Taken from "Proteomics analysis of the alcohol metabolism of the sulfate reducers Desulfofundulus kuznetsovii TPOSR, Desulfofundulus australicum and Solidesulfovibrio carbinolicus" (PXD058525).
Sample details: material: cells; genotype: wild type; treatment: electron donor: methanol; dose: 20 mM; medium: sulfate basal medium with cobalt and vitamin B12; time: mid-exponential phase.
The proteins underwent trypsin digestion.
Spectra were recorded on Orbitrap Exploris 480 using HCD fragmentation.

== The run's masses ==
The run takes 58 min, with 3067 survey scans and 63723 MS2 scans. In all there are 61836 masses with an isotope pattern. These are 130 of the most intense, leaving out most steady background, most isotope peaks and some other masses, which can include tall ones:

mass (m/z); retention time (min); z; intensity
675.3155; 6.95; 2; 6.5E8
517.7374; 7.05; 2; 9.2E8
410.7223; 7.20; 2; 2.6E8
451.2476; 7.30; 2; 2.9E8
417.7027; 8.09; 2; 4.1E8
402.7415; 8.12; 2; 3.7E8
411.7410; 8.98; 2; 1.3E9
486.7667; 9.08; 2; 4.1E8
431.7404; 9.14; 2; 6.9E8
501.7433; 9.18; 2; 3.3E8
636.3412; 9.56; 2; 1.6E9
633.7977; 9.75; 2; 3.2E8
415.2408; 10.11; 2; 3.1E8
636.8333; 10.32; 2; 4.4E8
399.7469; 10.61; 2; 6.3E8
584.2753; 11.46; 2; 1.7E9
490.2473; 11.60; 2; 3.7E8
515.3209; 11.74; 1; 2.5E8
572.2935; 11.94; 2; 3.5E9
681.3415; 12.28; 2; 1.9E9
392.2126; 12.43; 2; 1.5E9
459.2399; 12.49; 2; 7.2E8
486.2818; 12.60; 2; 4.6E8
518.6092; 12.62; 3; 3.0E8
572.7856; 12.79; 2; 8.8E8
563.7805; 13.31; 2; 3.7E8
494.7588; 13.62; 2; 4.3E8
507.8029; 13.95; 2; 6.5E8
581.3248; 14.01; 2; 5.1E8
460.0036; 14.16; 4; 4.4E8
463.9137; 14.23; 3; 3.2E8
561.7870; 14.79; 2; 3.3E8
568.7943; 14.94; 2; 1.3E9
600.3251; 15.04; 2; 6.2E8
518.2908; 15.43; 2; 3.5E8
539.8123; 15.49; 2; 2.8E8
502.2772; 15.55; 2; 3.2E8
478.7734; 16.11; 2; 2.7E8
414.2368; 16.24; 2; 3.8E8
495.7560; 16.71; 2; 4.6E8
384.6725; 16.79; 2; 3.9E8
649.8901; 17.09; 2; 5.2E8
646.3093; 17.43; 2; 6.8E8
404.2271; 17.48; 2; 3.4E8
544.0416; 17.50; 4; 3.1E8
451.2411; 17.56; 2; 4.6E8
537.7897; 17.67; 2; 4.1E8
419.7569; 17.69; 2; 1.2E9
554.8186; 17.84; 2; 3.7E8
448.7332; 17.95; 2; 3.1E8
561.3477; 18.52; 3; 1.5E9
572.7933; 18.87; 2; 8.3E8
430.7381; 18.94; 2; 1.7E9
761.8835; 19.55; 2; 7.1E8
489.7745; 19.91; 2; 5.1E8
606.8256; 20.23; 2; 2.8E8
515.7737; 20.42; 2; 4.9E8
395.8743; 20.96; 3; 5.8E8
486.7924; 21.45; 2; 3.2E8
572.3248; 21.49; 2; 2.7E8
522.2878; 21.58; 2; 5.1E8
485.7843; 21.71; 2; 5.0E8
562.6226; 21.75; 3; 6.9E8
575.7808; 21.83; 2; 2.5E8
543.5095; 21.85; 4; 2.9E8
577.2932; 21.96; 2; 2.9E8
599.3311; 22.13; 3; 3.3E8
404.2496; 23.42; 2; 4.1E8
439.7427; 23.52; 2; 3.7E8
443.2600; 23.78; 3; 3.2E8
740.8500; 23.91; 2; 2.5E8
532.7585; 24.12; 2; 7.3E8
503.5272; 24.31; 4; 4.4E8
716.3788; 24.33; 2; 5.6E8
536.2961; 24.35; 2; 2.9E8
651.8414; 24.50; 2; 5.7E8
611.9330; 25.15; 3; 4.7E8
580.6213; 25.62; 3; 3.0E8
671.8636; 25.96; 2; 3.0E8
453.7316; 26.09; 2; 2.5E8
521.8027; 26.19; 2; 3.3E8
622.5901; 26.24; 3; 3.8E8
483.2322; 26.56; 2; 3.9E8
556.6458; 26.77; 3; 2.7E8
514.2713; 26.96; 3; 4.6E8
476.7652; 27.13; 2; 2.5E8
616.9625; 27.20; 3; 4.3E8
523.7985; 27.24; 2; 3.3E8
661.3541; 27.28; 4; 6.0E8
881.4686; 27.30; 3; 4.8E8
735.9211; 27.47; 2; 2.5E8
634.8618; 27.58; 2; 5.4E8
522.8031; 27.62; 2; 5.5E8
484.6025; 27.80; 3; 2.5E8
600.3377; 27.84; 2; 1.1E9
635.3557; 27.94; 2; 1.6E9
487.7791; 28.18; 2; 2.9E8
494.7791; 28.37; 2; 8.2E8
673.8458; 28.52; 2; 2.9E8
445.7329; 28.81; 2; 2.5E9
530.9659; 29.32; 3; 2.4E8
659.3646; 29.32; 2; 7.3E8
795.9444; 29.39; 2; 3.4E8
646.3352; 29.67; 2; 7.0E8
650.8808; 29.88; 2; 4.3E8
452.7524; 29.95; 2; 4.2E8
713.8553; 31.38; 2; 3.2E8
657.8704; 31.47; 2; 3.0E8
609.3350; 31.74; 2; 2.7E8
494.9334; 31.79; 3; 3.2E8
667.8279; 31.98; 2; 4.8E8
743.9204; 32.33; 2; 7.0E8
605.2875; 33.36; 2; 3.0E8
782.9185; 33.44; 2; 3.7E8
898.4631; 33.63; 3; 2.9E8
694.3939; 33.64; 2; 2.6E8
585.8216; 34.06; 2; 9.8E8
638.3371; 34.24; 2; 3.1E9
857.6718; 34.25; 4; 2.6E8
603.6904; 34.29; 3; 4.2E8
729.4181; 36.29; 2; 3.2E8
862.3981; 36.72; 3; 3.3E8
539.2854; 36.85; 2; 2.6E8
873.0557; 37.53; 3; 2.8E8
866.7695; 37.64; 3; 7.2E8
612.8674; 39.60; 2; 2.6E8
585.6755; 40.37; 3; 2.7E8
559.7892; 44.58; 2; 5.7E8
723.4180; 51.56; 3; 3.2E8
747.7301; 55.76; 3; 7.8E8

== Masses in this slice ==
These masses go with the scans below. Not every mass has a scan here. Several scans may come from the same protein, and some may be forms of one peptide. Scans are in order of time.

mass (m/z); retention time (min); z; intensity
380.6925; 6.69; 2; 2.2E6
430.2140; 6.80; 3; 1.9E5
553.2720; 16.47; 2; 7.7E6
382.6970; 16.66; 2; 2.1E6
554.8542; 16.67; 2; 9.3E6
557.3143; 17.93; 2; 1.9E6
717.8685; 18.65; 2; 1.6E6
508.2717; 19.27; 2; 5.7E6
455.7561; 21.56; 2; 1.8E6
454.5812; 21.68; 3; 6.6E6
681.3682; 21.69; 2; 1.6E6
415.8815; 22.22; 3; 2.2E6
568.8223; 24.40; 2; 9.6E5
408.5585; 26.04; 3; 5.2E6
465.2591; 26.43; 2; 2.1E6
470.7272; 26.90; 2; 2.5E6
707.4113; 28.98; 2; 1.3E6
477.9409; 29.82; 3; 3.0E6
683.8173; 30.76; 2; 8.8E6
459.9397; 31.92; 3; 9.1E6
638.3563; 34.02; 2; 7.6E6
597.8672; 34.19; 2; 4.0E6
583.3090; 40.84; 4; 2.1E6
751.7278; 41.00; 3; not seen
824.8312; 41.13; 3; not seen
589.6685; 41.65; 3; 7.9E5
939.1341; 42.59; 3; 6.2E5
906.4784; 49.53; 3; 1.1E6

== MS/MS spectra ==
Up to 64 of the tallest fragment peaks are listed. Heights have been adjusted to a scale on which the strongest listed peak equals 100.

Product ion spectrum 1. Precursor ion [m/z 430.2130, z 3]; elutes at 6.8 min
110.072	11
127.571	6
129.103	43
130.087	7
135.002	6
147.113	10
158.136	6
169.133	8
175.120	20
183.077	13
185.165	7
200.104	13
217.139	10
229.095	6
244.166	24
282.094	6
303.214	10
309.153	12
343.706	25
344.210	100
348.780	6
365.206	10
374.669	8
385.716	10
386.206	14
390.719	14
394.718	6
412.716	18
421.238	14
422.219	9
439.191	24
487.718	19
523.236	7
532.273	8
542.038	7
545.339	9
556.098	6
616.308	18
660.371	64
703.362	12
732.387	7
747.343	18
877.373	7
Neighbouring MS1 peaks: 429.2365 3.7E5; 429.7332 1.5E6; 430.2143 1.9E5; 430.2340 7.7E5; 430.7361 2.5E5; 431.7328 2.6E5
Peak assignments: 147.113 is y1 +K; 244.166 is y2 +P; 309.153 is b5^2; 374.669 is b6^2 +M; 877.373 is b7 +E; 439.191 is b7^2; 487.718 is b8^2 +P; 523.236 is b9^2 +A; 129.103 is y1-H2O; 130.087 is y1-NH3; 110.072 is H immonium
Plausible peptides: {"HRHGEMEPAPK": "90%"}
Protein: Lon protease (lon, A0A4P6HRY7, Solidesulfovibrio carbinolicus)

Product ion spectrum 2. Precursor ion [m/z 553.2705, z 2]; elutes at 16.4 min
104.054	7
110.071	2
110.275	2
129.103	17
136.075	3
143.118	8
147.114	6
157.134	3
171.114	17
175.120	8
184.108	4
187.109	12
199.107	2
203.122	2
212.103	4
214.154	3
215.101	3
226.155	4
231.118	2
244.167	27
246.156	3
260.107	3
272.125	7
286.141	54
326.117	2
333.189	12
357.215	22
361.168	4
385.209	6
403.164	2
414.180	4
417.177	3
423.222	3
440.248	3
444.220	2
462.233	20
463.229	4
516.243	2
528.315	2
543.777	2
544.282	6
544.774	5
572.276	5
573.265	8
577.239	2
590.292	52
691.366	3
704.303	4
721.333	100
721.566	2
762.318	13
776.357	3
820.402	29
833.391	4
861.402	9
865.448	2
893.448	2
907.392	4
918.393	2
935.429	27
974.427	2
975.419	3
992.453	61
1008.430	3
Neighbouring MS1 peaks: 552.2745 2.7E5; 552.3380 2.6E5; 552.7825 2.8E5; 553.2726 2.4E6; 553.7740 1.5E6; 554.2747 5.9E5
Peak assignments: 175.120 is y1 +R; 246.156 is y2 +A; 333.189 is y3 +S; 462.233 is y4 +E; 590.292 is y5 +Q; 721.333 is y6 +M; 361.168 is y6^2; 820.402 is y7 +V; 935.429 is y8 +D; 992.453 is y9 +G; 171.114 is b2 +LG; 286.141 is b3 +D; 385.209 is b4 +V; 444.220 is y4-H2O; 572.276 is y5-H2O; 573.265 is y5-NH3; 704.303 is y6-NH3; 975.419 is y9-NH3; 143.118 is a2; 357.215 is a4; 187.109 is int. DV-CO; 203.122 is int. VM-CO; 215.101 is int. DV; 231.118 is int. VM; 260.107 is int. MQ; 272.125 is int. GDV; 403.164 is int. GDVM; 104.054 is M immonium
Plausible peptides: {"LGDVMQESAR": "99%"}
Protein: Lon protease (lon, A0A4P6HRY7, Solidesulfovibrio carbinolicus)

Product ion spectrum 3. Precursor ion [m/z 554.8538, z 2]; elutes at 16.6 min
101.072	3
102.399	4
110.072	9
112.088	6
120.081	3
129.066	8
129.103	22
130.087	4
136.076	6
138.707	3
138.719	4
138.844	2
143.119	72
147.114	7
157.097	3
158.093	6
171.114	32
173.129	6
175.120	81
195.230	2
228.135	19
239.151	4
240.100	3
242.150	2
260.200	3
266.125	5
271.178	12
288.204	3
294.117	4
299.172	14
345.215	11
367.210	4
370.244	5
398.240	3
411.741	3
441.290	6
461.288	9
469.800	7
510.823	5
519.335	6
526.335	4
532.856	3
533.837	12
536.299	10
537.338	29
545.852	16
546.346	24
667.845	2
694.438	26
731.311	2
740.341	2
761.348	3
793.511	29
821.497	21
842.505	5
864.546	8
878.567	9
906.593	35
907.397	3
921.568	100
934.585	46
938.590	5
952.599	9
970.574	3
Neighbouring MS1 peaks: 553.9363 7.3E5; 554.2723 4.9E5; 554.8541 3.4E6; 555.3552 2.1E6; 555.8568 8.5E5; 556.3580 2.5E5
Peak assignments: 175.120 is y1 +R; 288.204 is y2 +I; 441.290 is y8^2; 938.590 is y9 +G; 469.800 is y9^2; 519.335 is y10^2 +V; 171.114 is b2 +AV; 228.135 is b3 +G; 299.172 is b4 +A; 398.240 is b5 +V; 821.497 is b9; 934.585 is b10 +I; 158.093 is y1-NH3; 271.178 is y2-NH3; 694.438 is y6-NH3; 793.511 is y7-NH3; 864.546 is y8-NH3; 921.568 is y9-NH3; 461.288 is y9-NH3^2; 510.823 is y10-NH3^2; 143.119 is a2; 370.244 is a5; 906.593 is a10; 545.852 is precursor-H2O^2; 546.346 is precursor-NH3^2; 101.072 is int. GA-CO; 129.066 is int. GA; 129.103 is int. VG-CO; 157.097 is int. VG; 112.088 is R-NH3 immonium
Plausible peptides: {"AVGAVRPGLIR": "98%"}
Protein: Metal-dependent carboxypeptidase (C3Y92_08940, A0A4P6HLB2, Solidesulfovibrio carbinolicus)

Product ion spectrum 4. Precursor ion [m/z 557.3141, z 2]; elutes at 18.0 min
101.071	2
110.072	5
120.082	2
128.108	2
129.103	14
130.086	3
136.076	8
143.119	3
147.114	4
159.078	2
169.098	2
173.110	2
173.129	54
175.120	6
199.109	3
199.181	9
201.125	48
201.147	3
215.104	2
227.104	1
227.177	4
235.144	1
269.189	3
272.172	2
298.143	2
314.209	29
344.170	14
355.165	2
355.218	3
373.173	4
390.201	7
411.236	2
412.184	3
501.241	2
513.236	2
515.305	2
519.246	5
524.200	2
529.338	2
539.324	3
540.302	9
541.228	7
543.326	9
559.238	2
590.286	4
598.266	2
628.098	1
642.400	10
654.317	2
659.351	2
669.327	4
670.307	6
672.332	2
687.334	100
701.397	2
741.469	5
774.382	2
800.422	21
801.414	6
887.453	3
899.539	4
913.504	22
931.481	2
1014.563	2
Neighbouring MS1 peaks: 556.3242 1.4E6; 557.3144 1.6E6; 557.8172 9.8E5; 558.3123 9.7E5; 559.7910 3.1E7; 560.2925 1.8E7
Peak assignments: 147.114 is y1 +K; 390.201 is y3 +NE; 519.246 is y4 +E; 590.286 is y5 +A; 687.334 is y6 +P; 344.170 is y6^2; 800.422 is y7 +I; 913.504 is y8 +I; 201.125 is b2 +TV; 314.209 is b3 +I; 129.103 is y1-H2O; 130.086 is y1-NH3; 373.173 is y3-NH3; 669.327 is y6-H2O; 670.307 is y6-NH3; 173.129 is a2; 169.098 is int. PA; 199.181 is int. II-CO; 227.177 is int. II; 298.143 is int. PAE; 412.184 is int. PAEN; 541.228 is int. PAENE
Plausible peptides: {"TVIIPAENEK": "99%"}
Protein: Lon protease (lon, A0A4P6HRY7, Solidesulfovibrio carbinolicus)

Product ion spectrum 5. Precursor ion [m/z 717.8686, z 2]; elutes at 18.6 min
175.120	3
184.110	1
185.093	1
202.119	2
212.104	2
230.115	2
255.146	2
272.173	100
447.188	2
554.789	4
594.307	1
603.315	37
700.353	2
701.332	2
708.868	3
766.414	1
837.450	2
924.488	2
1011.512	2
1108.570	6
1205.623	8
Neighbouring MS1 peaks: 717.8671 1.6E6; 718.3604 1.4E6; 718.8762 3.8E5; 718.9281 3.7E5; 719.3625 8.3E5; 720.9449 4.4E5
Peak assignments: 175.120 is y1 +R; 766.414 is y6; 837.450 is y7 +A; 924.488 is y8 +S; 1011.512 is y9 +S; 1108.570 is y10 +P; 554.789 is y10^2; 1205.623 is y11 +P; 603.315 is y11^2; 230.115 is b2 +QT; 594.307 is y11-H2O^2; 212.104 is b2-H2O; 202.119 is a2; 708.868 is precursor-H2O^2; 185.093 is int. PS
Plausible peptides: {"QTPPSSAEYTVVR": "99%"}
Protein: Lon protease (lon, A0A4P6HRY7, Solidesulfovibrio carbinolicus)

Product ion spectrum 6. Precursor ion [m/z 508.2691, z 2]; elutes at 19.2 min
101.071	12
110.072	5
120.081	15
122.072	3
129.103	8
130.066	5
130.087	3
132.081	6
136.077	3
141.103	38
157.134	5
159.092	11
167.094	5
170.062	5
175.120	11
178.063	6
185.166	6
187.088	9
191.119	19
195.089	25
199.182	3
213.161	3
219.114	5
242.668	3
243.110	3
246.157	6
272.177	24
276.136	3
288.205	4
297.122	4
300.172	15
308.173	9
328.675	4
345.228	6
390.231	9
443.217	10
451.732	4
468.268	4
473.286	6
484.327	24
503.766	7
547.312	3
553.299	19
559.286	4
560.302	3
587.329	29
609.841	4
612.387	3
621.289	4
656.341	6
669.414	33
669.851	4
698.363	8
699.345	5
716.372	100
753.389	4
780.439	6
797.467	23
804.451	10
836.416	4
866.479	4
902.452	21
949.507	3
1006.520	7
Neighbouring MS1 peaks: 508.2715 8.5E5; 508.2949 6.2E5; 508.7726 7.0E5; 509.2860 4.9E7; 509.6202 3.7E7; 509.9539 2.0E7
Peak assignments: 175.120 is y1 +R; 246.157 is y2 +A; 345.228 is y3 +V; 473.286 is y4 +Q; 587.329 is y5 +N; 716.372 is y6 +E; 902.452 is y7 +W; 451.732 is y7^2; 300.172 is b2 +LW; 698.363 is y6-H2O; 699.345 is y6-NH3; 443.217 is y7-NH3^2; 272.177 is a2; 101.071 is Q immonium; 159.092 is W immonium
Plausible peptides: {"LWENQVAR": "90%"}
Protein: Metal-dependent carboxypeptidase (C3Y92_08940, A0A4P6HLB2, Solidesulfovibrio carbinolicus)

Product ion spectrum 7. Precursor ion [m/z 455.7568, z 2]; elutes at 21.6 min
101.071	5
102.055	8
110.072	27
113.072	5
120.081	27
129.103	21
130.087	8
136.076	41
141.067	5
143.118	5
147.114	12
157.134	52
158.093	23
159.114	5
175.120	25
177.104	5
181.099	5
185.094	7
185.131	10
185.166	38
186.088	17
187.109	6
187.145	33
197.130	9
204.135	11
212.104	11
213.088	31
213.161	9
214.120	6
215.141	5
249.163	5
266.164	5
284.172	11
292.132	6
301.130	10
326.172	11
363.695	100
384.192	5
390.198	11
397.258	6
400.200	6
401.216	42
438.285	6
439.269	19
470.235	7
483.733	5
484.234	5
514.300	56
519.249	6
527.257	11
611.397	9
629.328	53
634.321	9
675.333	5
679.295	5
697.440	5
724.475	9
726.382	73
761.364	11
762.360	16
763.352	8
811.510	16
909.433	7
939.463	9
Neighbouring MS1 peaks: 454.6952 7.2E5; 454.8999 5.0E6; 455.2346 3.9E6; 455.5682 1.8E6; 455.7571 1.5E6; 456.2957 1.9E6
Peak assignments: 175.120 is y1 +R; 401.216 is y3 +PE; 514.300 is y4 +L; 629.328 is y5 +D; 726.382 is y6 +P; 363.695 is y6^2; 185.131 is b2 +AI; 158.093 is y1-NH3; 384.192 is y3-NH3; 157.134 is a2; 185.094 is int. PD-CO; 213.088 is int. PD; 326.172 is int. IPD; 102.055 is E immonium
Plausible peptides: {"AIPDLPER": "99%"}
Protein: Metal-dependent carboxypeptidase (C3Y92_08940, A0A4P6HLB2, Solidesulfovibrio carbinolicus)

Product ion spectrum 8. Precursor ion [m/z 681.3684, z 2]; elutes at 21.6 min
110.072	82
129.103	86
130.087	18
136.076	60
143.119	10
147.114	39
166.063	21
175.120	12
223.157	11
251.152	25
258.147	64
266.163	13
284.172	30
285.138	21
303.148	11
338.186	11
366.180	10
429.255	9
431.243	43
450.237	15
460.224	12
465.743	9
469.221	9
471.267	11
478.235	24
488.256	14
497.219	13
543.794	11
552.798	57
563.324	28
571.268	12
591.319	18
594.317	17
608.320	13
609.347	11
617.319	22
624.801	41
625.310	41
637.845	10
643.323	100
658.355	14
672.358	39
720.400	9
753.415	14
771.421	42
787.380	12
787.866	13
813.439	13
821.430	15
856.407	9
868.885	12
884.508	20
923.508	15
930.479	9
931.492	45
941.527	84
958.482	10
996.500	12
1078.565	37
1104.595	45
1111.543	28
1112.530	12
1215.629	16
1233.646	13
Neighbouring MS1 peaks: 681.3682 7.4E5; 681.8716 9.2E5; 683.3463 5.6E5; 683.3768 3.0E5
Peak assignments: 147.114 is y1 +K; 284.172 is y2 +H; 431.243 is y3 +F; 643.323 is y5 +PD; 771.421 is y6 +K; 884.508 is y7 +L; 941.527 is y8 +G; 471.267 is y8^2; 1104.595 is y9 +Y; 552.798 is y9^2; 609.347 is y10^2 +L; 637.845 is y11^2 +G; 258.147 is b3 +SGL; 478.235 is b5 +YG; 591.319 is b6 +L; 931.492 is b9 +KPD; 1078.565 is b10 +F; 1215.629 is b11 +H; 608.320 is b11^2; 129.103 is y1-H2O; 130.087 is y1-NH3; 266.163 is y2-H2O; 625.310 is y5-H2O; 753.415 is y6-H2O; 923.508 is y8-H2O; 543.794 is y9-H2O^2; 460.224 is b5-H2O; 450.237 is a5; 563.324 is a6; 672.358 is precursor-H2O^2; 285.138 is int. FH; 488.256 is int. KPDF; 497.219 is int. PDFH; 110.072 is H immonium; 136.076 is Y immonium
Plausible peptides: {"SGLYGLKPDFHK": "99%"}
Protein: Lon protease (lon, A0A4P6HRY7, Solidesulfovibrio carbinolicus)

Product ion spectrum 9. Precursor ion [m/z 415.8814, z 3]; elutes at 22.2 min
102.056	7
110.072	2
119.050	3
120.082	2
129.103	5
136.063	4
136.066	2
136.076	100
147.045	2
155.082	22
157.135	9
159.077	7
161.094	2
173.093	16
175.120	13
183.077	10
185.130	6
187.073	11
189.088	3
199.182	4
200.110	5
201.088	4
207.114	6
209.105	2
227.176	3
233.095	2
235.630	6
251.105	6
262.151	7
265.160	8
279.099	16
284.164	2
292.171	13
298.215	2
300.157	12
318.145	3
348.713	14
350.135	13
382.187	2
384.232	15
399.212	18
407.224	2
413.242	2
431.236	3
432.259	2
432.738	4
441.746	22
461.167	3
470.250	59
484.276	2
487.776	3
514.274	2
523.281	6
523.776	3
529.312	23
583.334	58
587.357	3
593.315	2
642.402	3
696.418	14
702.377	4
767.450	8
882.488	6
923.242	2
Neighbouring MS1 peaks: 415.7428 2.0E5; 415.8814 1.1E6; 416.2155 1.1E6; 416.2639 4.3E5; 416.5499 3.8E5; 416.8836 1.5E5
Peak assignments: 175.120 is y1 +R; 262.151 is y2 +S; 399.212 is y3 +H; 200.110 is y3^2; 470.250 is y4 +A; 235.630 is y4^2; 583.334 is y5 +L; 292.171 is y5^2; 696.418 is y6 +L; 348.713 is y6^2; 767.450 is y7 +A; 384.232 is y7^2; 882.488 is y8 +D; 441.746 is y8^2; 523.281 is y9^2 +Y; 201.088 is b2 +EA; 382.187 is y3-NH3; 432.738 is y8-H2O^2; 514.274 is y9-H2O^2; 183.077 is b2-H2O; 461.167 is b4-H2O; 102.056 is a1; 173.093 is a2; 157.135 is int. AL-CO; 159.077 is int. DA-CO; 185.130 is int. AL; 187.073 is int. DA; 199.182 is int. LL-CO; 209.105 is int. AH; 227.176 is int. LL; 251.105 is int. YD-CO; 279.099 is int. YD; 298.215 is int. ALL; 300.157 is int. DAL; 350.135 is int. AYD; 413.242 is int. DALL; 110.072 is H immonium; 136.076 is Y immonium
Plausible peptides: {"EAYDALLAHSR": "99%"}
Protein: Metal-dependent carboxypeptidase (C3Y92_08940, A0A4P6HLB2, Solidesulfovibrio carbinolicus)

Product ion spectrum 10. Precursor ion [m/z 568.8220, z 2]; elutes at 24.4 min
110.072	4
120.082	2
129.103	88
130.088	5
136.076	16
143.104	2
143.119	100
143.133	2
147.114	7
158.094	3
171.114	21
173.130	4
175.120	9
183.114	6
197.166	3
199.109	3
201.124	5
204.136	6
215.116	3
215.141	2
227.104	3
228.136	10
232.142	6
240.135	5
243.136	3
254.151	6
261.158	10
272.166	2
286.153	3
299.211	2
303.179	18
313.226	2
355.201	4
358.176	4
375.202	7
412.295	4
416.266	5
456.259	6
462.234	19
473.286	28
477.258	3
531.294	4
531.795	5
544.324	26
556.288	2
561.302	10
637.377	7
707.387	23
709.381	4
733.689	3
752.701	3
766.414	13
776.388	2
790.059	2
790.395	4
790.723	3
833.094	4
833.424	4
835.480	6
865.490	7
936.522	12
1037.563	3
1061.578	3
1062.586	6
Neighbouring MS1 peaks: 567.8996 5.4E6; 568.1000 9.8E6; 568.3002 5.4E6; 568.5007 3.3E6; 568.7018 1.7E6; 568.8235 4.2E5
Peak assignments: 175.120 is y1 +R; 637.377 is y5; 766.414 is y6 +E; 865.490 is y7 +V; 936.522 is y8 +A; 1037.563 is y9 +T; 201.124 is b2 +VT; 272.166 is b3 +A; 158.094 is y1-NH3; 375.202 is y6-NH3^2; 183.114 is b2-H2O; 254.151 is b3-H2O; 173.130 is a2; 136.076 is Y immonium
Plausible peptides: {"VTAVESVYIR": "99%"}
Protein: SH3 domain-containing protein (C3Y92_01580, A0A4P6HJL8, Solidesulfovibrio carbinolicus)

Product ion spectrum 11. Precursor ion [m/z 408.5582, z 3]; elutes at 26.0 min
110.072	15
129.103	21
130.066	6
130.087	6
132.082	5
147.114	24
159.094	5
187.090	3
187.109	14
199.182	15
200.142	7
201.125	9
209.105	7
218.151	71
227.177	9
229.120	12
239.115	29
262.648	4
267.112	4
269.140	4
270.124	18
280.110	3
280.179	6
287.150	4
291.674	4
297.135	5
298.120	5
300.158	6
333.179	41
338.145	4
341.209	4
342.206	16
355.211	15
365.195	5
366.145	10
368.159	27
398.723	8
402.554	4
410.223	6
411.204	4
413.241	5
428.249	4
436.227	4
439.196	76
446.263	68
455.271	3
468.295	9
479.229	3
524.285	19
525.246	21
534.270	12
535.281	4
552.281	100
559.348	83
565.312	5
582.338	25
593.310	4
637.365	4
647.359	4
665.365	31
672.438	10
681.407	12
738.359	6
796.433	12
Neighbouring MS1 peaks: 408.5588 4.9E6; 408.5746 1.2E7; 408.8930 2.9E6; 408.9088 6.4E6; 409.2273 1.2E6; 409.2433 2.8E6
Peak assignments: 147.114 is y1 +K; 218.151 is y2 +A; 355.211 is y3 +H; 468.295 is y4 +I; 582.338 is y5 +N; 291.674 is y5^2; 681.407 is y6 +V; 341.209 is y6^2; 796.433 is y7 +D; 398.723 is y7^2; 129.103 is y1-H2O; 130.087 is y1-NH3; 200.142 is y2-H2O; 201.125 is y2-NH3; 565.312 is y5-NH3; 446.263 is y8-H2O^2; 297.135 is b2-H2O; 298.120 is b2-NH3; 410.223 is b3-H2O; 411.204 is b3-NH3; 525.246 is b4-H2O; 738.359 is b6-H2O; 287.150 is a2; 402.554 is precursor-H2O^3; 365.195 is int. NIH; 110.072 is H immonium; 159.094 is W immonium
Plausible peptides: {"QWLDVNIHAK": "99%"}
Protein: Metal-dependent carboxypeptidase (C3Y92_08940, A0A4P6HLB2, Solidesulfovibrio carbinolicus)
Apparently also in the isolation window: THEALILLDAK (3+, m/z 408.57): 239.115 is b2; 333.179 is y3; 368.159 is b3; 439.196 is b4; 552.281 is b5; 559.348 is y5; 665.365 is b6

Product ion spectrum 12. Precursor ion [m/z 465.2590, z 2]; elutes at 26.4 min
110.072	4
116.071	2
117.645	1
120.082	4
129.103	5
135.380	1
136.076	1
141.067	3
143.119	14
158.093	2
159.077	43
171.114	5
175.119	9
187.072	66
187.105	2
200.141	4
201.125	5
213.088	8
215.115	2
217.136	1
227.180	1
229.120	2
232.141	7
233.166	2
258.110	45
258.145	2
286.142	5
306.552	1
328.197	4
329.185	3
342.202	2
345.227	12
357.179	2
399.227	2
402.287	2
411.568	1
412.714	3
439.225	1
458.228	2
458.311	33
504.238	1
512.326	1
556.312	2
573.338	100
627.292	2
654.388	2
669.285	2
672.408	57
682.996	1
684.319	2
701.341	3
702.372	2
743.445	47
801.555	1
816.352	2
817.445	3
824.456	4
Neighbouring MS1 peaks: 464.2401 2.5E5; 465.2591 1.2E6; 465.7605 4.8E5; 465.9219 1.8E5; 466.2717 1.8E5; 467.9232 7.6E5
Peak assignments: 175.119 is y1 +R; 232.141 is y2 +G; 345.227 is y3 +L; 458.311 is y4 +I; 573.338 is y5 +D; 672.408 is y6 +V; 743.445 is y7 +A; 187.072 is b2 +DA; 258.110 is b3 +A; 357.179 is b4 +V; 158.093 is y1-NH3; 215.115 is y2-NH3; 328.197 is y3-NH3; 556.312 is y5-NH3; 399.227 is y8-NH3^2; 159.077 is a2; 329.185 is a4; 143.119 is int. AV-CO; 171.114 is int. AV; 201.125 is int. DI-CO; 229.120 is int. DI; 286.142 is int. AVD; 342.202 is int. DIL
Plausible peptides: {"DAAVDILGR": "99%"}
Protein: Metal-dependent carboxypeptidase (C3Y92_08940, A0A4P6HLB2, Solidesulfovibrio carbinolicus)

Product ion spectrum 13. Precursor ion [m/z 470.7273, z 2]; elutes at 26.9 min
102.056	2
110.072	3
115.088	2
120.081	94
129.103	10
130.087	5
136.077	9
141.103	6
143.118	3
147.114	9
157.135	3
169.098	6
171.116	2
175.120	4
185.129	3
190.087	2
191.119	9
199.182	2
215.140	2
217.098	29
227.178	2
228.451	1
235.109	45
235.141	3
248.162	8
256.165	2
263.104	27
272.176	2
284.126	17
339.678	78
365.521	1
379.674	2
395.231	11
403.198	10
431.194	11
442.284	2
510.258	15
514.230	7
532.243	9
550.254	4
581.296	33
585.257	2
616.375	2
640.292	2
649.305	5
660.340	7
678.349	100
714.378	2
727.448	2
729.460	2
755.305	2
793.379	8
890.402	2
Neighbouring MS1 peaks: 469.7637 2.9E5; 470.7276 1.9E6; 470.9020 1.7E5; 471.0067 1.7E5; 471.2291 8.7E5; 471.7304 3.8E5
Peak assignments: 147.114 is y1 +K; 248.162 is y2 +T; 395.231 is y3 +F; 510.258 is y4 +D; 581.296 is y5 +A; 678.349 is y6 +P; 339.678 is y6^2; 793.379 is y7 +D; 263.104 is b2 +FD; 431.194 is b4 +PA; 129.103 is y1-H2O; 130.087 is y1-NH3; 660.340 is y6-H2O; 235.109 is a2; 403.198 is a4; 141.103 is int. PA-CO; 169.098 is int. PA; 284.126 is int. DPA; 532.243 is int. PADFT; 120.081 is F immonium
Plausible peptides: {"FDPADFTK": "99%"}
Protein: Metal-dependent carboxypeptidase (C3Y92_08940, A0A4P6HLB2, Solidesulfovibrio carbinolicus)

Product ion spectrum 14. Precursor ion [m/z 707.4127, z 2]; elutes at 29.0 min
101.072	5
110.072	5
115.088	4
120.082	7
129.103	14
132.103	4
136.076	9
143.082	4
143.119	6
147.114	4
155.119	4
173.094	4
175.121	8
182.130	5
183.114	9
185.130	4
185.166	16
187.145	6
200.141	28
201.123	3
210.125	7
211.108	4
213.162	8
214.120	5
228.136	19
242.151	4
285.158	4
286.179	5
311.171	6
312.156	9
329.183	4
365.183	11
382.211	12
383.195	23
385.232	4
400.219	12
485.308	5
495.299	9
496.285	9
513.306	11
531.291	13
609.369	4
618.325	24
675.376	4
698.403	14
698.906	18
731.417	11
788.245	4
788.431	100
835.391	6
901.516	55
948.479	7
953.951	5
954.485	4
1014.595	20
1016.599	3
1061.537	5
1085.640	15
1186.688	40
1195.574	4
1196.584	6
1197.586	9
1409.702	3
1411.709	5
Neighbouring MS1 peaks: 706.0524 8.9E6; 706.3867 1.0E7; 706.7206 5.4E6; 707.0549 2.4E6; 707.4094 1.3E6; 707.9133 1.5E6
Peak assignments: 175.121 is y1 +R; 531.291 is y5; 618.325 is y6 +S; 731.417 is y7 +L; 788.431 is y8 +G; 901.516 is y9 +I; 1014.595 is y10 +L; 1085.640 is y11 +A; 1186.688 is y12 +T; 228.136 is b2 +QV; 329.183 is b3 +T; 400.219 is b4 +A; 513.306 is b5 +L; 210.125 is b2-H2O; 211.108 is b2-NH3; 311.171 is b3-H2O; 312.156 is b3-NH3; 382.211 is b4-H2O; 383.195 is b4-NH3; 495.299 is b5-H2O; 496.285 is b5-NH3; 609.369 is b6-NH3; 101.072 is a1; 200.141 is a2; 485.308 is a5; 698.403 is precursor-H2O^2; 698.906 is precursor-NH3^2; 173.094 is int. TA; 183.114 is int. VT-H2O; 185.130 is int. AL; 201.123 is int. VT; 286.179 is int. TAL
Plausible peptides: {"QVTALIGLSPTASR": "99%"}
Protein: Metal-dependent carboxypeptidase (C3Y92_08940, A0A4P6HLB2, Solidesulfovibrio carbinolicus)

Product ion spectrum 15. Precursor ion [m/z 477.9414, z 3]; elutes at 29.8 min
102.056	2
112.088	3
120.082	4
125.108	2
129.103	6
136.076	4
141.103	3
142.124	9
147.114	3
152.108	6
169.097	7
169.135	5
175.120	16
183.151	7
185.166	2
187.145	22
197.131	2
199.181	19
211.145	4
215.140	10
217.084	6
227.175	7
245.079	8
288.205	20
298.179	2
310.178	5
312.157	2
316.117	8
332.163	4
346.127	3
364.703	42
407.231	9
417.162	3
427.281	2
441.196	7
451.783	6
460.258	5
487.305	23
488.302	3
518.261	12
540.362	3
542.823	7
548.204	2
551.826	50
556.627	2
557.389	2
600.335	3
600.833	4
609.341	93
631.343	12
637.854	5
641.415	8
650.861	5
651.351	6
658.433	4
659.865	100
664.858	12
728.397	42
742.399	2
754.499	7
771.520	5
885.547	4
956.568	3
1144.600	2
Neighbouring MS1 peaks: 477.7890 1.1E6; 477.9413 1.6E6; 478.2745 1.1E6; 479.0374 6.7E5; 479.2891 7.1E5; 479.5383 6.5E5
Peak assignments: 175.120 is y1 +R; 557.389 is y4 +IIR; 658.433 is y5 +T; 771.520 is y6 +L; 451.783 is y7^2 +M; 487.305 is y8^2 +A; 551.826 is y9^2 +E; 609.341 is y10^2 +D; 659.865 is y11^2 +T; 215.140 is b2 +LT; 427.281 is y3-NH3; 540.362 is y4-NH3; 641.415 is y5-NH3; 754.499 is y6-NH3; 885.547 is y7-NH3; 956.568 is y8-NH3; 542.823 is y9-H2O^2; 600.335 is y10-H2O^2; 600.833 is y10-NH3^2; 650.861 is y11-H2O^2; 651.351 is y11-NH3^2; 197.131 is b2-H2O; 312.157 is b3-H2O; 441.196 is b4-H2O; 187.145 is a2; 199.181 is int. II-CO; 217.084 is int. TD; 227.175 is int. II; 245.079 is int. DE; 316.117 is int. DEA; 346.127 is int. TDE; 417.162 is int. TDEA; 102.056 is E immonium; 112.088 is R-NH3 immonium
Plausible peptides: {"LTDEAMLTIIRR": "99%"}
Protein: Lon protease (lon, A0A4P6HRY7, Solidesulfovibrio carbinolicus)

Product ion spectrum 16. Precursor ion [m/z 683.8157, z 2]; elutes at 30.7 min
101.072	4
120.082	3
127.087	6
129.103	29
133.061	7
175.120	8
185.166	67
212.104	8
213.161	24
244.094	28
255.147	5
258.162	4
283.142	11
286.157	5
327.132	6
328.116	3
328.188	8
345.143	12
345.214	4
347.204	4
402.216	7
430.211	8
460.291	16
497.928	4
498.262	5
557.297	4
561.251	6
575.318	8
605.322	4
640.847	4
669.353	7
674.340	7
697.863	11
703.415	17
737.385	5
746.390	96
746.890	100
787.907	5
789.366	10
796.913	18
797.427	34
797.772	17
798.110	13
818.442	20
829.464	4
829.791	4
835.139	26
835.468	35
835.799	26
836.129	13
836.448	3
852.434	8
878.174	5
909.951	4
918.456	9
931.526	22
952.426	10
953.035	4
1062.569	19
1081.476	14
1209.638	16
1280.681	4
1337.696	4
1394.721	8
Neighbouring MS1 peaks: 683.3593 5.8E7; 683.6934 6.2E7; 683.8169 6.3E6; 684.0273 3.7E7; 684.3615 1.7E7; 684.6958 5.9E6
Peak assignments: 175.120 is y1 +R; 674.340 is y6; 789.366 is y7 +D; 952.426 is y8 +Y; 1081.476 is y9 +E; 286.157 is b2 +VW; 258.162 is a2
Plausible peptides: {"VWEYDANGWAR": "90%"}
Protein: SH3 domain-containing protein (C3Y92_01580, A0A4P6HJL8, Solidesulfovibrio carbinolicus)
Apparently also in the isolation window: LVDQTPGGAFMLDKDLATR (3+, m/z 683.36): 213.161 is b2; 328.188 is b3; 347.204 is y3; 460.291 is y4; 557.297 is b5; 575.318 is y5; 703.415 is y6; 818.442 is y7; 931.526 is y8; 1062.569 is y9; 1209.638 is y10; 1280.681 is y11; 1337.696 is y12; 1394.721 is y13

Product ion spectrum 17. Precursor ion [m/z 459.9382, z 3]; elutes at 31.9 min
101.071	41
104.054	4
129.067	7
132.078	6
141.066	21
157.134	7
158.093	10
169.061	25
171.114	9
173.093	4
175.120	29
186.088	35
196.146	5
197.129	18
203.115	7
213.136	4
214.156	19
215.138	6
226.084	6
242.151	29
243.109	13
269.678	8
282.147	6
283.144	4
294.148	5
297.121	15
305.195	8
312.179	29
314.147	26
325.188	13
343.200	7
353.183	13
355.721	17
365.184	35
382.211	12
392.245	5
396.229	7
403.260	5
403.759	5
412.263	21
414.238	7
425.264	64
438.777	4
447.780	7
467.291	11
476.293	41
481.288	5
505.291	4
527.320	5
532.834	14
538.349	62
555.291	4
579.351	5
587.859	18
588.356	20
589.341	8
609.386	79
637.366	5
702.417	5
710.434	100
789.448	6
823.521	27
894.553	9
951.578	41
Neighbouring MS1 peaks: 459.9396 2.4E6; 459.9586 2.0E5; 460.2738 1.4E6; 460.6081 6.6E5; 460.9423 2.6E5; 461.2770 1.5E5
Peak assignments: 175.120 is y1 +R; 312.179 is y2 +H; 425.264 is y3 +L; 213.136 is y3^2; 538.349 is y4 +I; 269.678 is y4^2; 609.386 is y5 +A; 305.195 is y5^2; 710.434 is y6 +T; 355.721 is y6^2; 823.521 is y7 +L; 412.263 is y7^2; 894.553 is y8 +A; 447.780 is y8^2; 951.578 is y9 +G; 476.293 is y9^2; 532.834 is y10^2 +I; 186.088 is b2 +AN; 314.147 is b3 +Q; 555.291 is b6 +IGA; 403.260 is y7-H2O^2; 438.777 is y8-H2O^2; 467.291 is y9-H2O^2; 587.859 is y11-H2O^2; 588.356 is y11-NH3^2; 169.061 is b2-NH3; 297.121 is b3-NH3; 158.093 is a2; 129.067 is int. GA; 171.114 is int. IG; 173.093 is int. TA; 197.129 is int. LT-H2O; 214.156 is int. QI-CO; 215.138 is int. LT; 242.151 is int. QI; 243.109 is int. NQ; 343.200 is int. GALT; 101.071 is Q immonium; 403.759 is y7-H2O^2+i
Plausible peptides: {"ANQIGALTAILHR": "99%"}
Protein: Metal-dependent carboxypeptidase (C3Y92_08940, A0A4P6HLB2, Solidesulfovibrio carbinolicus)

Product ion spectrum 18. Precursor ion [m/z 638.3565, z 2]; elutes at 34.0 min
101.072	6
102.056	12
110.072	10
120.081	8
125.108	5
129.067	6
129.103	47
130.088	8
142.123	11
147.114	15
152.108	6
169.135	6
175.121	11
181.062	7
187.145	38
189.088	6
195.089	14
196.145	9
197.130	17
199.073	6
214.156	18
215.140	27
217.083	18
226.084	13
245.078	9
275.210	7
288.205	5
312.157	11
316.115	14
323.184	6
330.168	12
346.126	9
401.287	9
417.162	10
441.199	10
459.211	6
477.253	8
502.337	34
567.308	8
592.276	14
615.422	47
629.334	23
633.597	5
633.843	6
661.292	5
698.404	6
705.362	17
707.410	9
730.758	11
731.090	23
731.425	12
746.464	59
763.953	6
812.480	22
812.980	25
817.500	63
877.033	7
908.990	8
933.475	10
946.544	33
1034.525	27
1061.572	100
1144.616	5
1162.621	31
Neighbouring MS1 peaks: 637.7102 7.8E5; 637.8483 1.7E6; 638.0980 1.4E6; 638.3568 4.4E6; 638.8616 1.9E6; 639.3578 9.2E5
Against scan 15, this peptide measures about 156.10 Da lighter. Recurring here: scan 15's b2 and y1. Moved by the same mass: that scan's y4 to 401.287 (y3 here), y5 to 502.337 (y4 here), y6 to 615.422 (y5 here).
Peak assignments: 175.121 is y1 +R; 288.205 is y2 +I; 401.287 is y3 +I; 502.337 is y4 +T; 615.422 is y5 +L; 746.464 is y6 +M; 817.500 is y7 +A; 946.544 is y8 +E; 1061.572 is y9 +D; 1162.621 is y10 +T; 215.140 is b2 +LT; 330.168 is b3 +D; 459.211 is b4 +E; 661.292 is b6 +AM; 1144.616 is y10-H2O; 197.130 is b2-H2O; 312.157 is b3-H2O; 441.199 is b4-H2O; 187.145 is a2; 189.088 is int. TD-CO; 199.073 is int. TD-H2O; 217.083 is int. TD; 245.078 is int. DE; 316.115 is int. DEA; 346.126 is int. TDE; 417.162 is int. TDEA; 102.056 is E immonium
Plausible peptides: {"LTDEAMLTIIR": "99%"}
Protein: Lon protease (lon, A0A4P6HRY7, Solidesulfovibrio carbinolicus)
Apparently also in the isolation window: QITDLLDAAGMK (2+, m/z 638.33): 147.114 is y1; 477.253 is y5; 592.276 is y6; 705.362 is y7; 933.475 is y9; 1034.525 is y10

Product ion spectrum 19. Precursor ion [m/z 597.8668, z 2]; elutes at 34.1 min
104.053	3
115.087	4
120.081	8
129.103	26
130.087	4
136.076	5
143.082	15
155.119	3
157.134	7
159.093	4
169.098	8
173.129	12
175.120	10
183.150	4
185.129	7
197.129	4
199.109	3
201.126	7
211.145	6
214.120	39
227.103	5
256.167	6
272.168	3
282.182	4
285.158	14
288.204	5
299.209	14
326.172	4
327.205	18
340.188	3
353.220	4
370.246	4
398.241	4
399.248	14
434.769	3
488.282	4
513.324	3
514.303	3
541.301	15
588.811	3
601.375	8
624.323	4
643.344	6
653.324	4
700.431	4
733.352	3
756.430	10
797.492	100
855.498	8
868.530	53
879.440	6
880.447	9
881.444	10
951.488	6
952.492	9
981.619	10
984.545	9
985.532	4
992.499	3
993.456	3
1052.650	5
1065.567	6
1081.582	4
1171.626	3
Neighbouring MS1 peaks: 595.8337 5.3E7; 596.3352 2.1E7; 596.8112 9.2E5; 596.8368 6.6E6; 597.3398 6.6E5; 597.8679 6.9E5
Peak assignments: 175.120 is y1 +R; 288.204 is y2 +L; 488.282 is y4 +AE; 601.375 is y5 +L; 700.431 is y6 +V; 797.492 is y7 +P; 399.248 is y7^2; 868.530 is y8 +A; 434.769 is y8^2; 981.619 is y9 +I; 1052.650 is y10 +A; 143.082 is b2 +AA; 214.120 is b3 +A; 327.205 is b4 +I; 398.241 is b5 +A; 115.087 is a2; 299.209 is a4; 370.246 is a5; 157.134 is int. AI-CO; 169.098 is int. AP; 185.129 is int. AI; 197.129 is int. PV; 256.167 is int. AAI; 282.182 is int. IAP; 353.220 is int. AIAP
Plausible peptides: {"AAAIAPVLAELR": "99%"}
Protein: Metal-dependent carboxypeptidase (C3Y92_08940, A0A4P6HLB2, Solidesulfovibrio carbinolicus)

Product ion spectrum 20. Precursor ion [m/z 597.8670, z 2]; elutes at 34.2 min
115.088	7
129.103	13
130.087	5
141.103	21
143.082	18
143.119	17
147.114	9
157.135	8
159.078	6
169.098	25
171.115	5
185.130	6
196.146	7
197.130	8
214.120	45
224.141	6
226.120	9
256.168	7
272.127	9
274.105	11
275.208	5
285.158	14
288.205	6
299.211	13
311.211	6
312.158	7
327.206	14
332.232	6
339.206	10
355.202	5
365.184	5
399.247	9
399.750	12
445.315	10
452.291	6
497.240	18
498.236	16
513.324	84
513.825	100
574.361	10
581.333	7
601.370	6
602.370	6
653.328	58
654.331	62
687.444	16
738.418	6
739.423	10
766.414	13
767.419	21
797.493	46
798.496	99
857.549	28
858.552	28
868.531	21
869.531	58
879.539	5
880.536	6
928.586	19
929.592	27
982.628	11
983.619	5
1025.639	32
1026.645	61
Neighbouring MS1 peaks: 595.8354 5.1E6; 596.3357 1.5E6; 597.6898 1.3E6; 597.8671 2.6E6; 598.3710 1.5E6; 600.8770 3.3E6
The same precursor as scan 19 and at about the same time. The peaks in common include that scan's b2, b3, b4, y2, y5, y7, y7^2 and y8.
Peak assignments: 288.205 is y2 +LR; 601.370 is y5 +LAE; 797.493 is y7 +PV; 399.247 is y7^2; 868.531 is y8 +A; 143.082 is b2 +AA; 214.120 is b3 +A; 327.206 is b4 +I; 115.088 is a2; 299.211 is a4
Plausible peptides: {"AAAIAPVLAELR": "90%"}
Protein: Metal-dependent carboxypeptidase (C3Y92_08940, A0A4P6HLB2, Solidesulfovibrio carbinolicus)

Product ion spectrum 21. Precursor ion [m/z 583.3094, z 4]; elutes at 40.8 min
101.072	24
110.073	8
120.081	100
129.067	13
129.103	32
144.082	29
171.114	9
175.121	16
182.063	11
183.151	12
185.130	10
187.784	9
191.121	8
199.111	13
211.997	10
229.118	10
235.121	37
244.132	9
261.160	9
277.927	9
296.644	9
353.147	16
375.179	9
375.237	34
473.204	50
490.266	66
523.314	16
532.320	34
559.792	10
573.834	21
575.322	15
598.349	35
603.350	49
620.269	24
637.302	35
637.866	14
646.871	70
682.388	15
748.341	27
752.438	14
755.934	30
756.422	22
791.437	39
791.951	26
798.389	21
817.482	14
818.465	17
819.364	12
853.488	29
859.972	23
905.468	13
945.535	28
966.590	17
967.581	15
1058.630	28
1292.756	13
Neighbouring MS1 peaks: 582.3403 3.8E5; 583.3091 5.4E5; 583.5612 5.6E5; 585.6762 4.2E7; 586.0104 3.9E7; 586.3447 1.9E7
Peak assignments: 175.121 is y1 +R; 375.237 is y3 +LS; 490.266 is y4 +D; 603.350 is y5 +L; 817.482 is y7 +TL; 945.535 is y8 +Q; 1058.630 is y9 +L; 598.349 is y10^2 +H; 1292.756 is y11 +P; 646.871 is y11^2; 682.388 is y12^2 +A; 755.934 is y13^2 +F; 791.437 is y14^2 +A; 244.132 is b2 +KD; 473.204 is b4 +ND; 620.269 is b5 +F; 748.341 is b6 +Q; 819.364 is b7 +A; 637.866 is y11-H2O^2; 798.389 is b14-H2O^2; 229.118 is int. LD; 235.121 is int. PH; 101.072 is Q immonium; 110.073 is H immonium; 120.081 is F immonium
Plausible peptides: {"KDNDFQAFAPHLQTLLDLSR as its M+1 isotope": "99%"}
Protein: Metal-dependent carboxypeptidase (C3Y92_08940, A0A4P6HLB2, Solidesulfovibrio carbinolicus)

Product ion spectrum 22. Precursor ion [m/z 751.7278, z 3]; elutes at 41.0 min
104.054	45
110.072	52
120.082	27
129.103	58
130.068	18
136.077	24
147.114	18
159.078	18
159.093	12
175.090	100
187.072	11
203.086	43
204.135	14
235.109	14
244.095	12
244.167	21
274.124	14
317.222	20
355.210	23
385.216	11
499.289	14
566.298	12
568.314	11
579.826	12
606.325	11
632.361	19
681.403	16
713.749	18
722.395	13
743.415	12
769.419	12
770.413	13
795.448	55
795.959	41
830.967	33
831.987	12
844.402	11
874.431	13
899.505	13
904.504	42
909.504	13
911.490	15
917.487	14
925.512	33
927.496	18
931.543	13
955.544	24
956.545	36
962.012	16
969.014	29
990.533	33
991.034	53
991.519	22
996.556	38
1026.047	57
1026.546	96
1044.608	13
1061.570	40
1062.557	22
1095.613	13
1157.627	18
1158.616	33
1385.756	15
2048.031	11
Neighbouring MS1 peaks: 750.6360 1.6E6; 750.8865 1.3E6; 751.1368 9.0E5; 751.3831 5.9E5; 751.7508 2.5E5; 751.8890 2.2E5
Against scan 11, this peptide measures about 1029.51 Da heavier. Recurring here: scan 11's y1, y3 and y6.
Peak assignments: 147.114 is y1 +K; 355.210 is y3 +HA; 681.403 is y6 +VNI; 909.504 is y8 +LD; 1095.613 is y9 +W; 795.448 is y13^2; 830.967 is y14^2 +A; 904.504 is y15^2 +F; 962.012 is y16^2 +D; 990.533 is y17^2 +G; 1026.047 is y18^2 +A; 1061.570 is y19^2 +A; 203.086 is b2 +MA; 274.124 is b3 +A; 129.103 is y1-H2O; 175.090 is a2; 244.095 is int. AGD; 104.054 is M immonium; 110.072 is H immonium; 120.082 is F immonium; 159.093 is W immonium; 991.034 is y17^2+i; 1026.546 is y18^2+i
Plausible peptides: {"MAAGDFAPLRQWLDVNIHAK": "99%"}
Protein: Metal-dependent carboxypeptidase (C3Y92_08940, A0A4P6HLB2, Solidesulfovibrio carbinolicus)

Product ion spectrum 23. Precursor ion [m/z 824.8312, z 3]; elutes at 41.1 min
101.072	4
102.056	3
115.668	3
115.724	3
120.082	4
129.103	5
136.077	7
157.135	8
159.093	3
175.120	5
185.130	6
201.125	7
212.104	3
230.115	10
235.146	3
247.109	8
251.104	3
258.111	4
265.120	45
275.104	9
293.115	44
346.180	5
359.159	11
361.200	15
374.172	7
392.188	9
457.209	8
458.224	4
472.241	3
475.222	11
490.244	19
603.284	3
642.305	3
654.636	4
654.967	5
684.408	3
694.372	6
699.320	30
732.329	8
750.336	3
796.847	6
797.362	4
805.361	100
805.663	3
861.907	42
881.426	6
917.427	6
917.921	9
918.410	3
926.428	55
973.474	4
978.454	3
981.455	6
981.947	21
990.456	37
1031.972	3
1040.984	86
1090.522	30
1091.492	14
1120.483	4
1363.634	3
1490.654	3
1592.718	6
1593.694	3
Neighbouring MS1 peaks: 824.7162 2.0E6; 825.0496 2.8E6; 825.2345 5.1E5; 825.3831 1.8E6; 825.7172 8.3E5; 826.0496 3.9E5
Peak assignments: none made
Plausible peptides: no confident match

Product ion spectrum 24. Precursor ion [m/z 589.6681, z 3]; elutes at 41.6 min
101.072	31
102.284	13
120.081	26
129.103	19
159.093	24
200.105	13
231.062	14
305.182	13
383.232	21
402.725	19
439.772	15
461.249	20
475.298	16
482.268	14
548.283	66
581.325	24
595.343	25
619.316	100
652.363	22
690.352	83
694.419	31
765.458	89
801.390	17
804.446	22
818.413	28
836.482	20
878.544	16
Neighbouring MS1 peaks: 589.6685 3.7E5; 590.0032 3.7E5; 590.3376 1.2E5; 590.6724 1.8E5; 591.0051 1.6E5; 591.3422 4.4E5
Peak assignments: 461.249 is y4; 548.283 is y5 +S; 619.316 is y6 +A; 690.352 is y7 +A; 818.413 is y8 +Q; 595.343 is b6; 694.419 is b7 +V; 765.458 is b8 +A; 878.544 is b9 +L; 801.390 is y8-NH3; 200.105 is int. AQ; 482.268 is int. PEALA; 101.072 is Q immonium
Plausible peptides: {"IPEALAVALAQAASTGQR": "98%"}
Protein: Metal-dependent carboxypeptidase (C3Y92_08940, A0A4P6HLB2, Solidesulfovibrio carbinolicus)

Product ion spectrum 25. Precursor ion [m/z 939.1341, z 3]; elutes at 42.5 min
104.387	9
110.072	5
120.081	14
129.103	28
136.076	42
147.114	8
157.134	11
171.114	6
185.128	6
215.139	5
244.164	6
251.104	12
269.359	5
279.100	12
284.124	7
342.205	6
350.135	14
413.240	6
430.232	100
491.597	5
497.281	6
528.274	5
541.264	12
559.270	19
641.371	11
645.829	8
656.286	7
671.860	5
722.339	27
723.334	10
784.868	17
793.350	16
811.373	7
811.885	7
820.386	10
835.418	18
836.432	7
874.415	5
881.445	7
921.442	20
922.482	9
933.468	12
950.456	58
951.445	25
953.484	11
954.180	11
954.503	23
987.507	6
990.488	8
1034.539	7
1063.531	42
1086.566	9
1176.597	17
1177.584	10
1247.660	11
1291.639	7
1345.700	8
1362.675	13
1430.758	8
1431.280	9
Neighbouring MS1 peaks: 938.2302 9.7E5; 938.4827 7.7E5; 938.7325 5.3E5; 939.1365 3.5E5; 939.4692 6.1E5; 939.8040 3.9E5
Peak assignments: 147.114 is y1 +K; 430.232 is y4 +PGE; 559.270 is y5 +E; 722.339 is y6 +Y; 835.418 is y7 +L; 950.456 is y8 +D; 1063.531 is y9 +L; 1176.597 is y10 +L; 1247.660 is y11 +A; 1362.675 is y12 +D; 528.274 is b5; 641.371 is b6 +L; 645.829 is b12^2; 784.868 is b14^2 +YD; 820.386 is b15^2 +A; 933.468 is b17^2 +LL; 129.103 is y1-H2O; 541.264 is y5-H2O; 811.373 is b15-H2O^2; 811.885 is b15-NH3^2; 157.134 is int. AL-CO; 171.114 is int. LG; 185.128 is int. AL; 251.104 is int. YD-CO; 279.100 is int. YD; 284.124 is int. EPG; 342.205 is int. LLD; 350.135 is int. AYD; 413.240 is int. DALL; 136.076 is Y immonium
Plausible peptides: {"EKAQALGYQTEAYDALLDLYEPGEK": "99%"}
Protein: Metal-dependent carboxypeptidase (C3Y92_08940, A0A4P6HLB2, Solidesulfovibrio carbinolicus)

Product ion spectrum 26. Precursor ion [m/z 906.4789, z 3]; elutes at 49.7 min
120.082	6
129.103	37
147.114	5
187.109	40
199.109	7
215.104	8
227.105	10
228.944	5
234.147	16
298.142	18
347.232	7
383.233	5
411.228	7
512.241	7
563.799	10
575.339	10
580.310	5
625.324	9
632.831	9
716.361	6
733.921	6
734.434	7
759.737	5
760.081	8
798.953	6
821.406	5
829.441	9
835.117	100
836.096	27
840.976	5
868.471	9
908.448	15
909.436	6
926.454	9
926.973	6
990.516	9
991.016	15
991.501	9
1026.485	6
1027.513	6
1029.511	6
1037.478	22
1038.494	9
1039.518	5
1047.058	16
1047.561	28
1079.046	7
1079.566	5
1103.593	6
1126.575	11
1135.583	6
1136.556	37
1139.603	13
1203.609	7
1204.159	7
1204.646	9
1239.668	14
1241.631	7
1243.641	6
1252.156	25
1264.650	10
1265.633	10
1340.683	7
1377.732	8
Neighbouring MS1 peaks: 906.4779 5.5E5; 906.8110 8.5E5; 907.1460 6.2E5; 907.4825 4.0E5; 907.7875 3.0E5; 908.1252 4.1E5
Peak assignments: 147.114 is y1 +K; 234.147 is y2 +S; 347.232 is y3 +L; 575.339 is y5 +EV; 821.406 is y7 +MD; 908.448 is y8 +S; 1037.478 is y9 +E; 1136.556 is y10 +V; 1264.650 is y11 +K; 632.831 is y11^2; 1377.732 is y12 +I; 926.454 is y16^2; 990.516 is y17^2 +K; 1047.058 is y18^2 +L; 1103.593 is y19^2 +I; 1203.609 is y21^2 +EA; 1252.156 is y22^2 +P; 835.117 is y22^3; 215.104 is b2 +DV; 512.241 is b5 +PEA; 625.324 is b6 +I; 1241.631 is b11; 1340.683 is b12 +V; 840.976 is b15^2 +IKV; 129.103 is y1-H2O; 1243.641 is y22-NH3^2; 187.109 is a2; 298.142 is int. PEA; 411.228 is int. PEAI; 991.016 is y17^2+i; 1047.561 is y18^2+i
Plausible peptides: {"DVPEAILKDMEVIKVESMDEVLSK": "99%"}
Protein: Lon protease (lon, A0A4P6HRY7, Solidesulfovibrio carbinolicus)

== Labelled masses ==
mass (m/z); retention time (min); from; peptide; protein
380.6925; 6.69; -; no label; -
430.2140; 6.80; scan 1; HRHGEMEPAPK; lon
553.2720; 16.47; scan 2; LGDVMQESAR; lon
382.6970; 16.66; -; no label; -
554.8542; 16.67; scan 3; AVGAVRPGLIR; Metal-dependent carboxypeptidase (A0A4P6HLB2)
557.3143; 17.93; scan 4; TVIIPAENEK; lon
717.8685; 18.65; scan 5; QTPPSSAEYTVVR; lon
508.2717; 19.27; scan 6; LWENQVAR; Metal-dependent carboxypeptidase (A0A4P6HLB2)
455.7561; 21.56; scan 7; AIPDLPER; Metal-dependent carboxypeptidase (A0A4P6HLB2)
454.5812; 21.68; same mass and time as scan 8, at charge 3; SGLYGLKPDFHK; lon
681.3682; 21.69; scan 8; SGLYGLKPDFHK; lon
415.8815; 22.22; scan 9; EAYDALLAHSR; Metal-dependent carboxypeptidase (A0A4P6HLB2)
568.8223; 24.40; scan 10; VTAVESVYIR; SH3 domain-containing protein (A0A4P6HJL8)
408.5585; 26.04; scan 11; QWLDVNIHAK; Metal-dependent carboxypeptidase (A0A4P6HLB2)
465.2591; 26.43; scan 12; DAAVDILGR; Metal-dependent carboxypeptidase (A0A4P6HLB2)
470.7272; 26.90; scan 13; FDPADFTK; Metal-dependent carboxypeptidase (A0A4P6HLB2)
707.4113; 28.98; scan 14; QVTALIGLSPTASR; Metal-dependent carboxypeptidase (A0A4P6HLB2)
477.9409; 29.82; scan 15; LTDEAMLTIIRR; lon
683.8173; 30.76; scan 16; VWEYDANGWAR; SH3 domain-containing protein (A0A4P6HJL8)
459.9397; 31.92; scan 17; ANQIGALTAILHR; Metal-dependent carboxypeptidase (A0A4P6HLB2)
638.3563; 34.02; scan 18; LTDEAMLTIIR; lon
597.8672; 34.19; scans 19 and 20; AAAIAPVLAELR; Metal-dependent carboxypeptidase (A0A4P6HLB2)
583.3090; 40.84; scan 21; KDNDFQAFAPHLQTLLDLSR as its M+1 isotope; Metal-dependent carboxypeptidase (A0A4P6HLB2)
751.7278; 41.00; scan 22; MAAGDFAPLRQWLDVNIHAK; Metal-dependent carboxypeptidase (A0A4P6HLB2)
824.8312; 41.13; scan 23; no label; -
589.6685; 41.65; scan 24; IPEALAVALAQAASTGQR; Metal-dependent carboxypeptidase (A0A4P6HLB2)
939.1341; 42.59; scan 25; EKAQALGYQTEAYDALLDLYEPGEK; Metal-dependent carboxypeptidase (A0A4P6HLB2)
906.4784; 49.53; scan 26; DVPEAILKDMEVIKVESMDEVLSK; lon

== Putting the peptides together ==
- Scans 1, 2, 4, 5, 8, 15, 18 and 26: 8 peptides of Lon protease (lon, A0A4P6HRY7, Solidesulfovibrio carbinolicus). These scans cover residues 292-304, 536-547, 598-608, 644-653, 663-674, 747-756 and 760-783 of its 819 residues.
- Scans 3, 6, 7, 9, 11, 12, 13, 14, 17, 19, 20, 21, 22, 24 and 25: 14 peptides of Metal-dependent carboxypeptidase (C3Y92_08940, A0A4P6HLB2, Solidesulfovibrio carbinolicus). These scans cover residues 5-15, 44-56, 100-117, 124-189, 215-228, 251-258, 301-308, 338-348 and 437-464 of its 501 residues.
- Scans 10 and 16: 2 peptides of SH3 domain-containing protein (C3Y92_01580, A0A4P6HJL8, Solidesulfovibrio carbinolicus). These scans cover residues 40-49 and 70-80 of its 101 residues.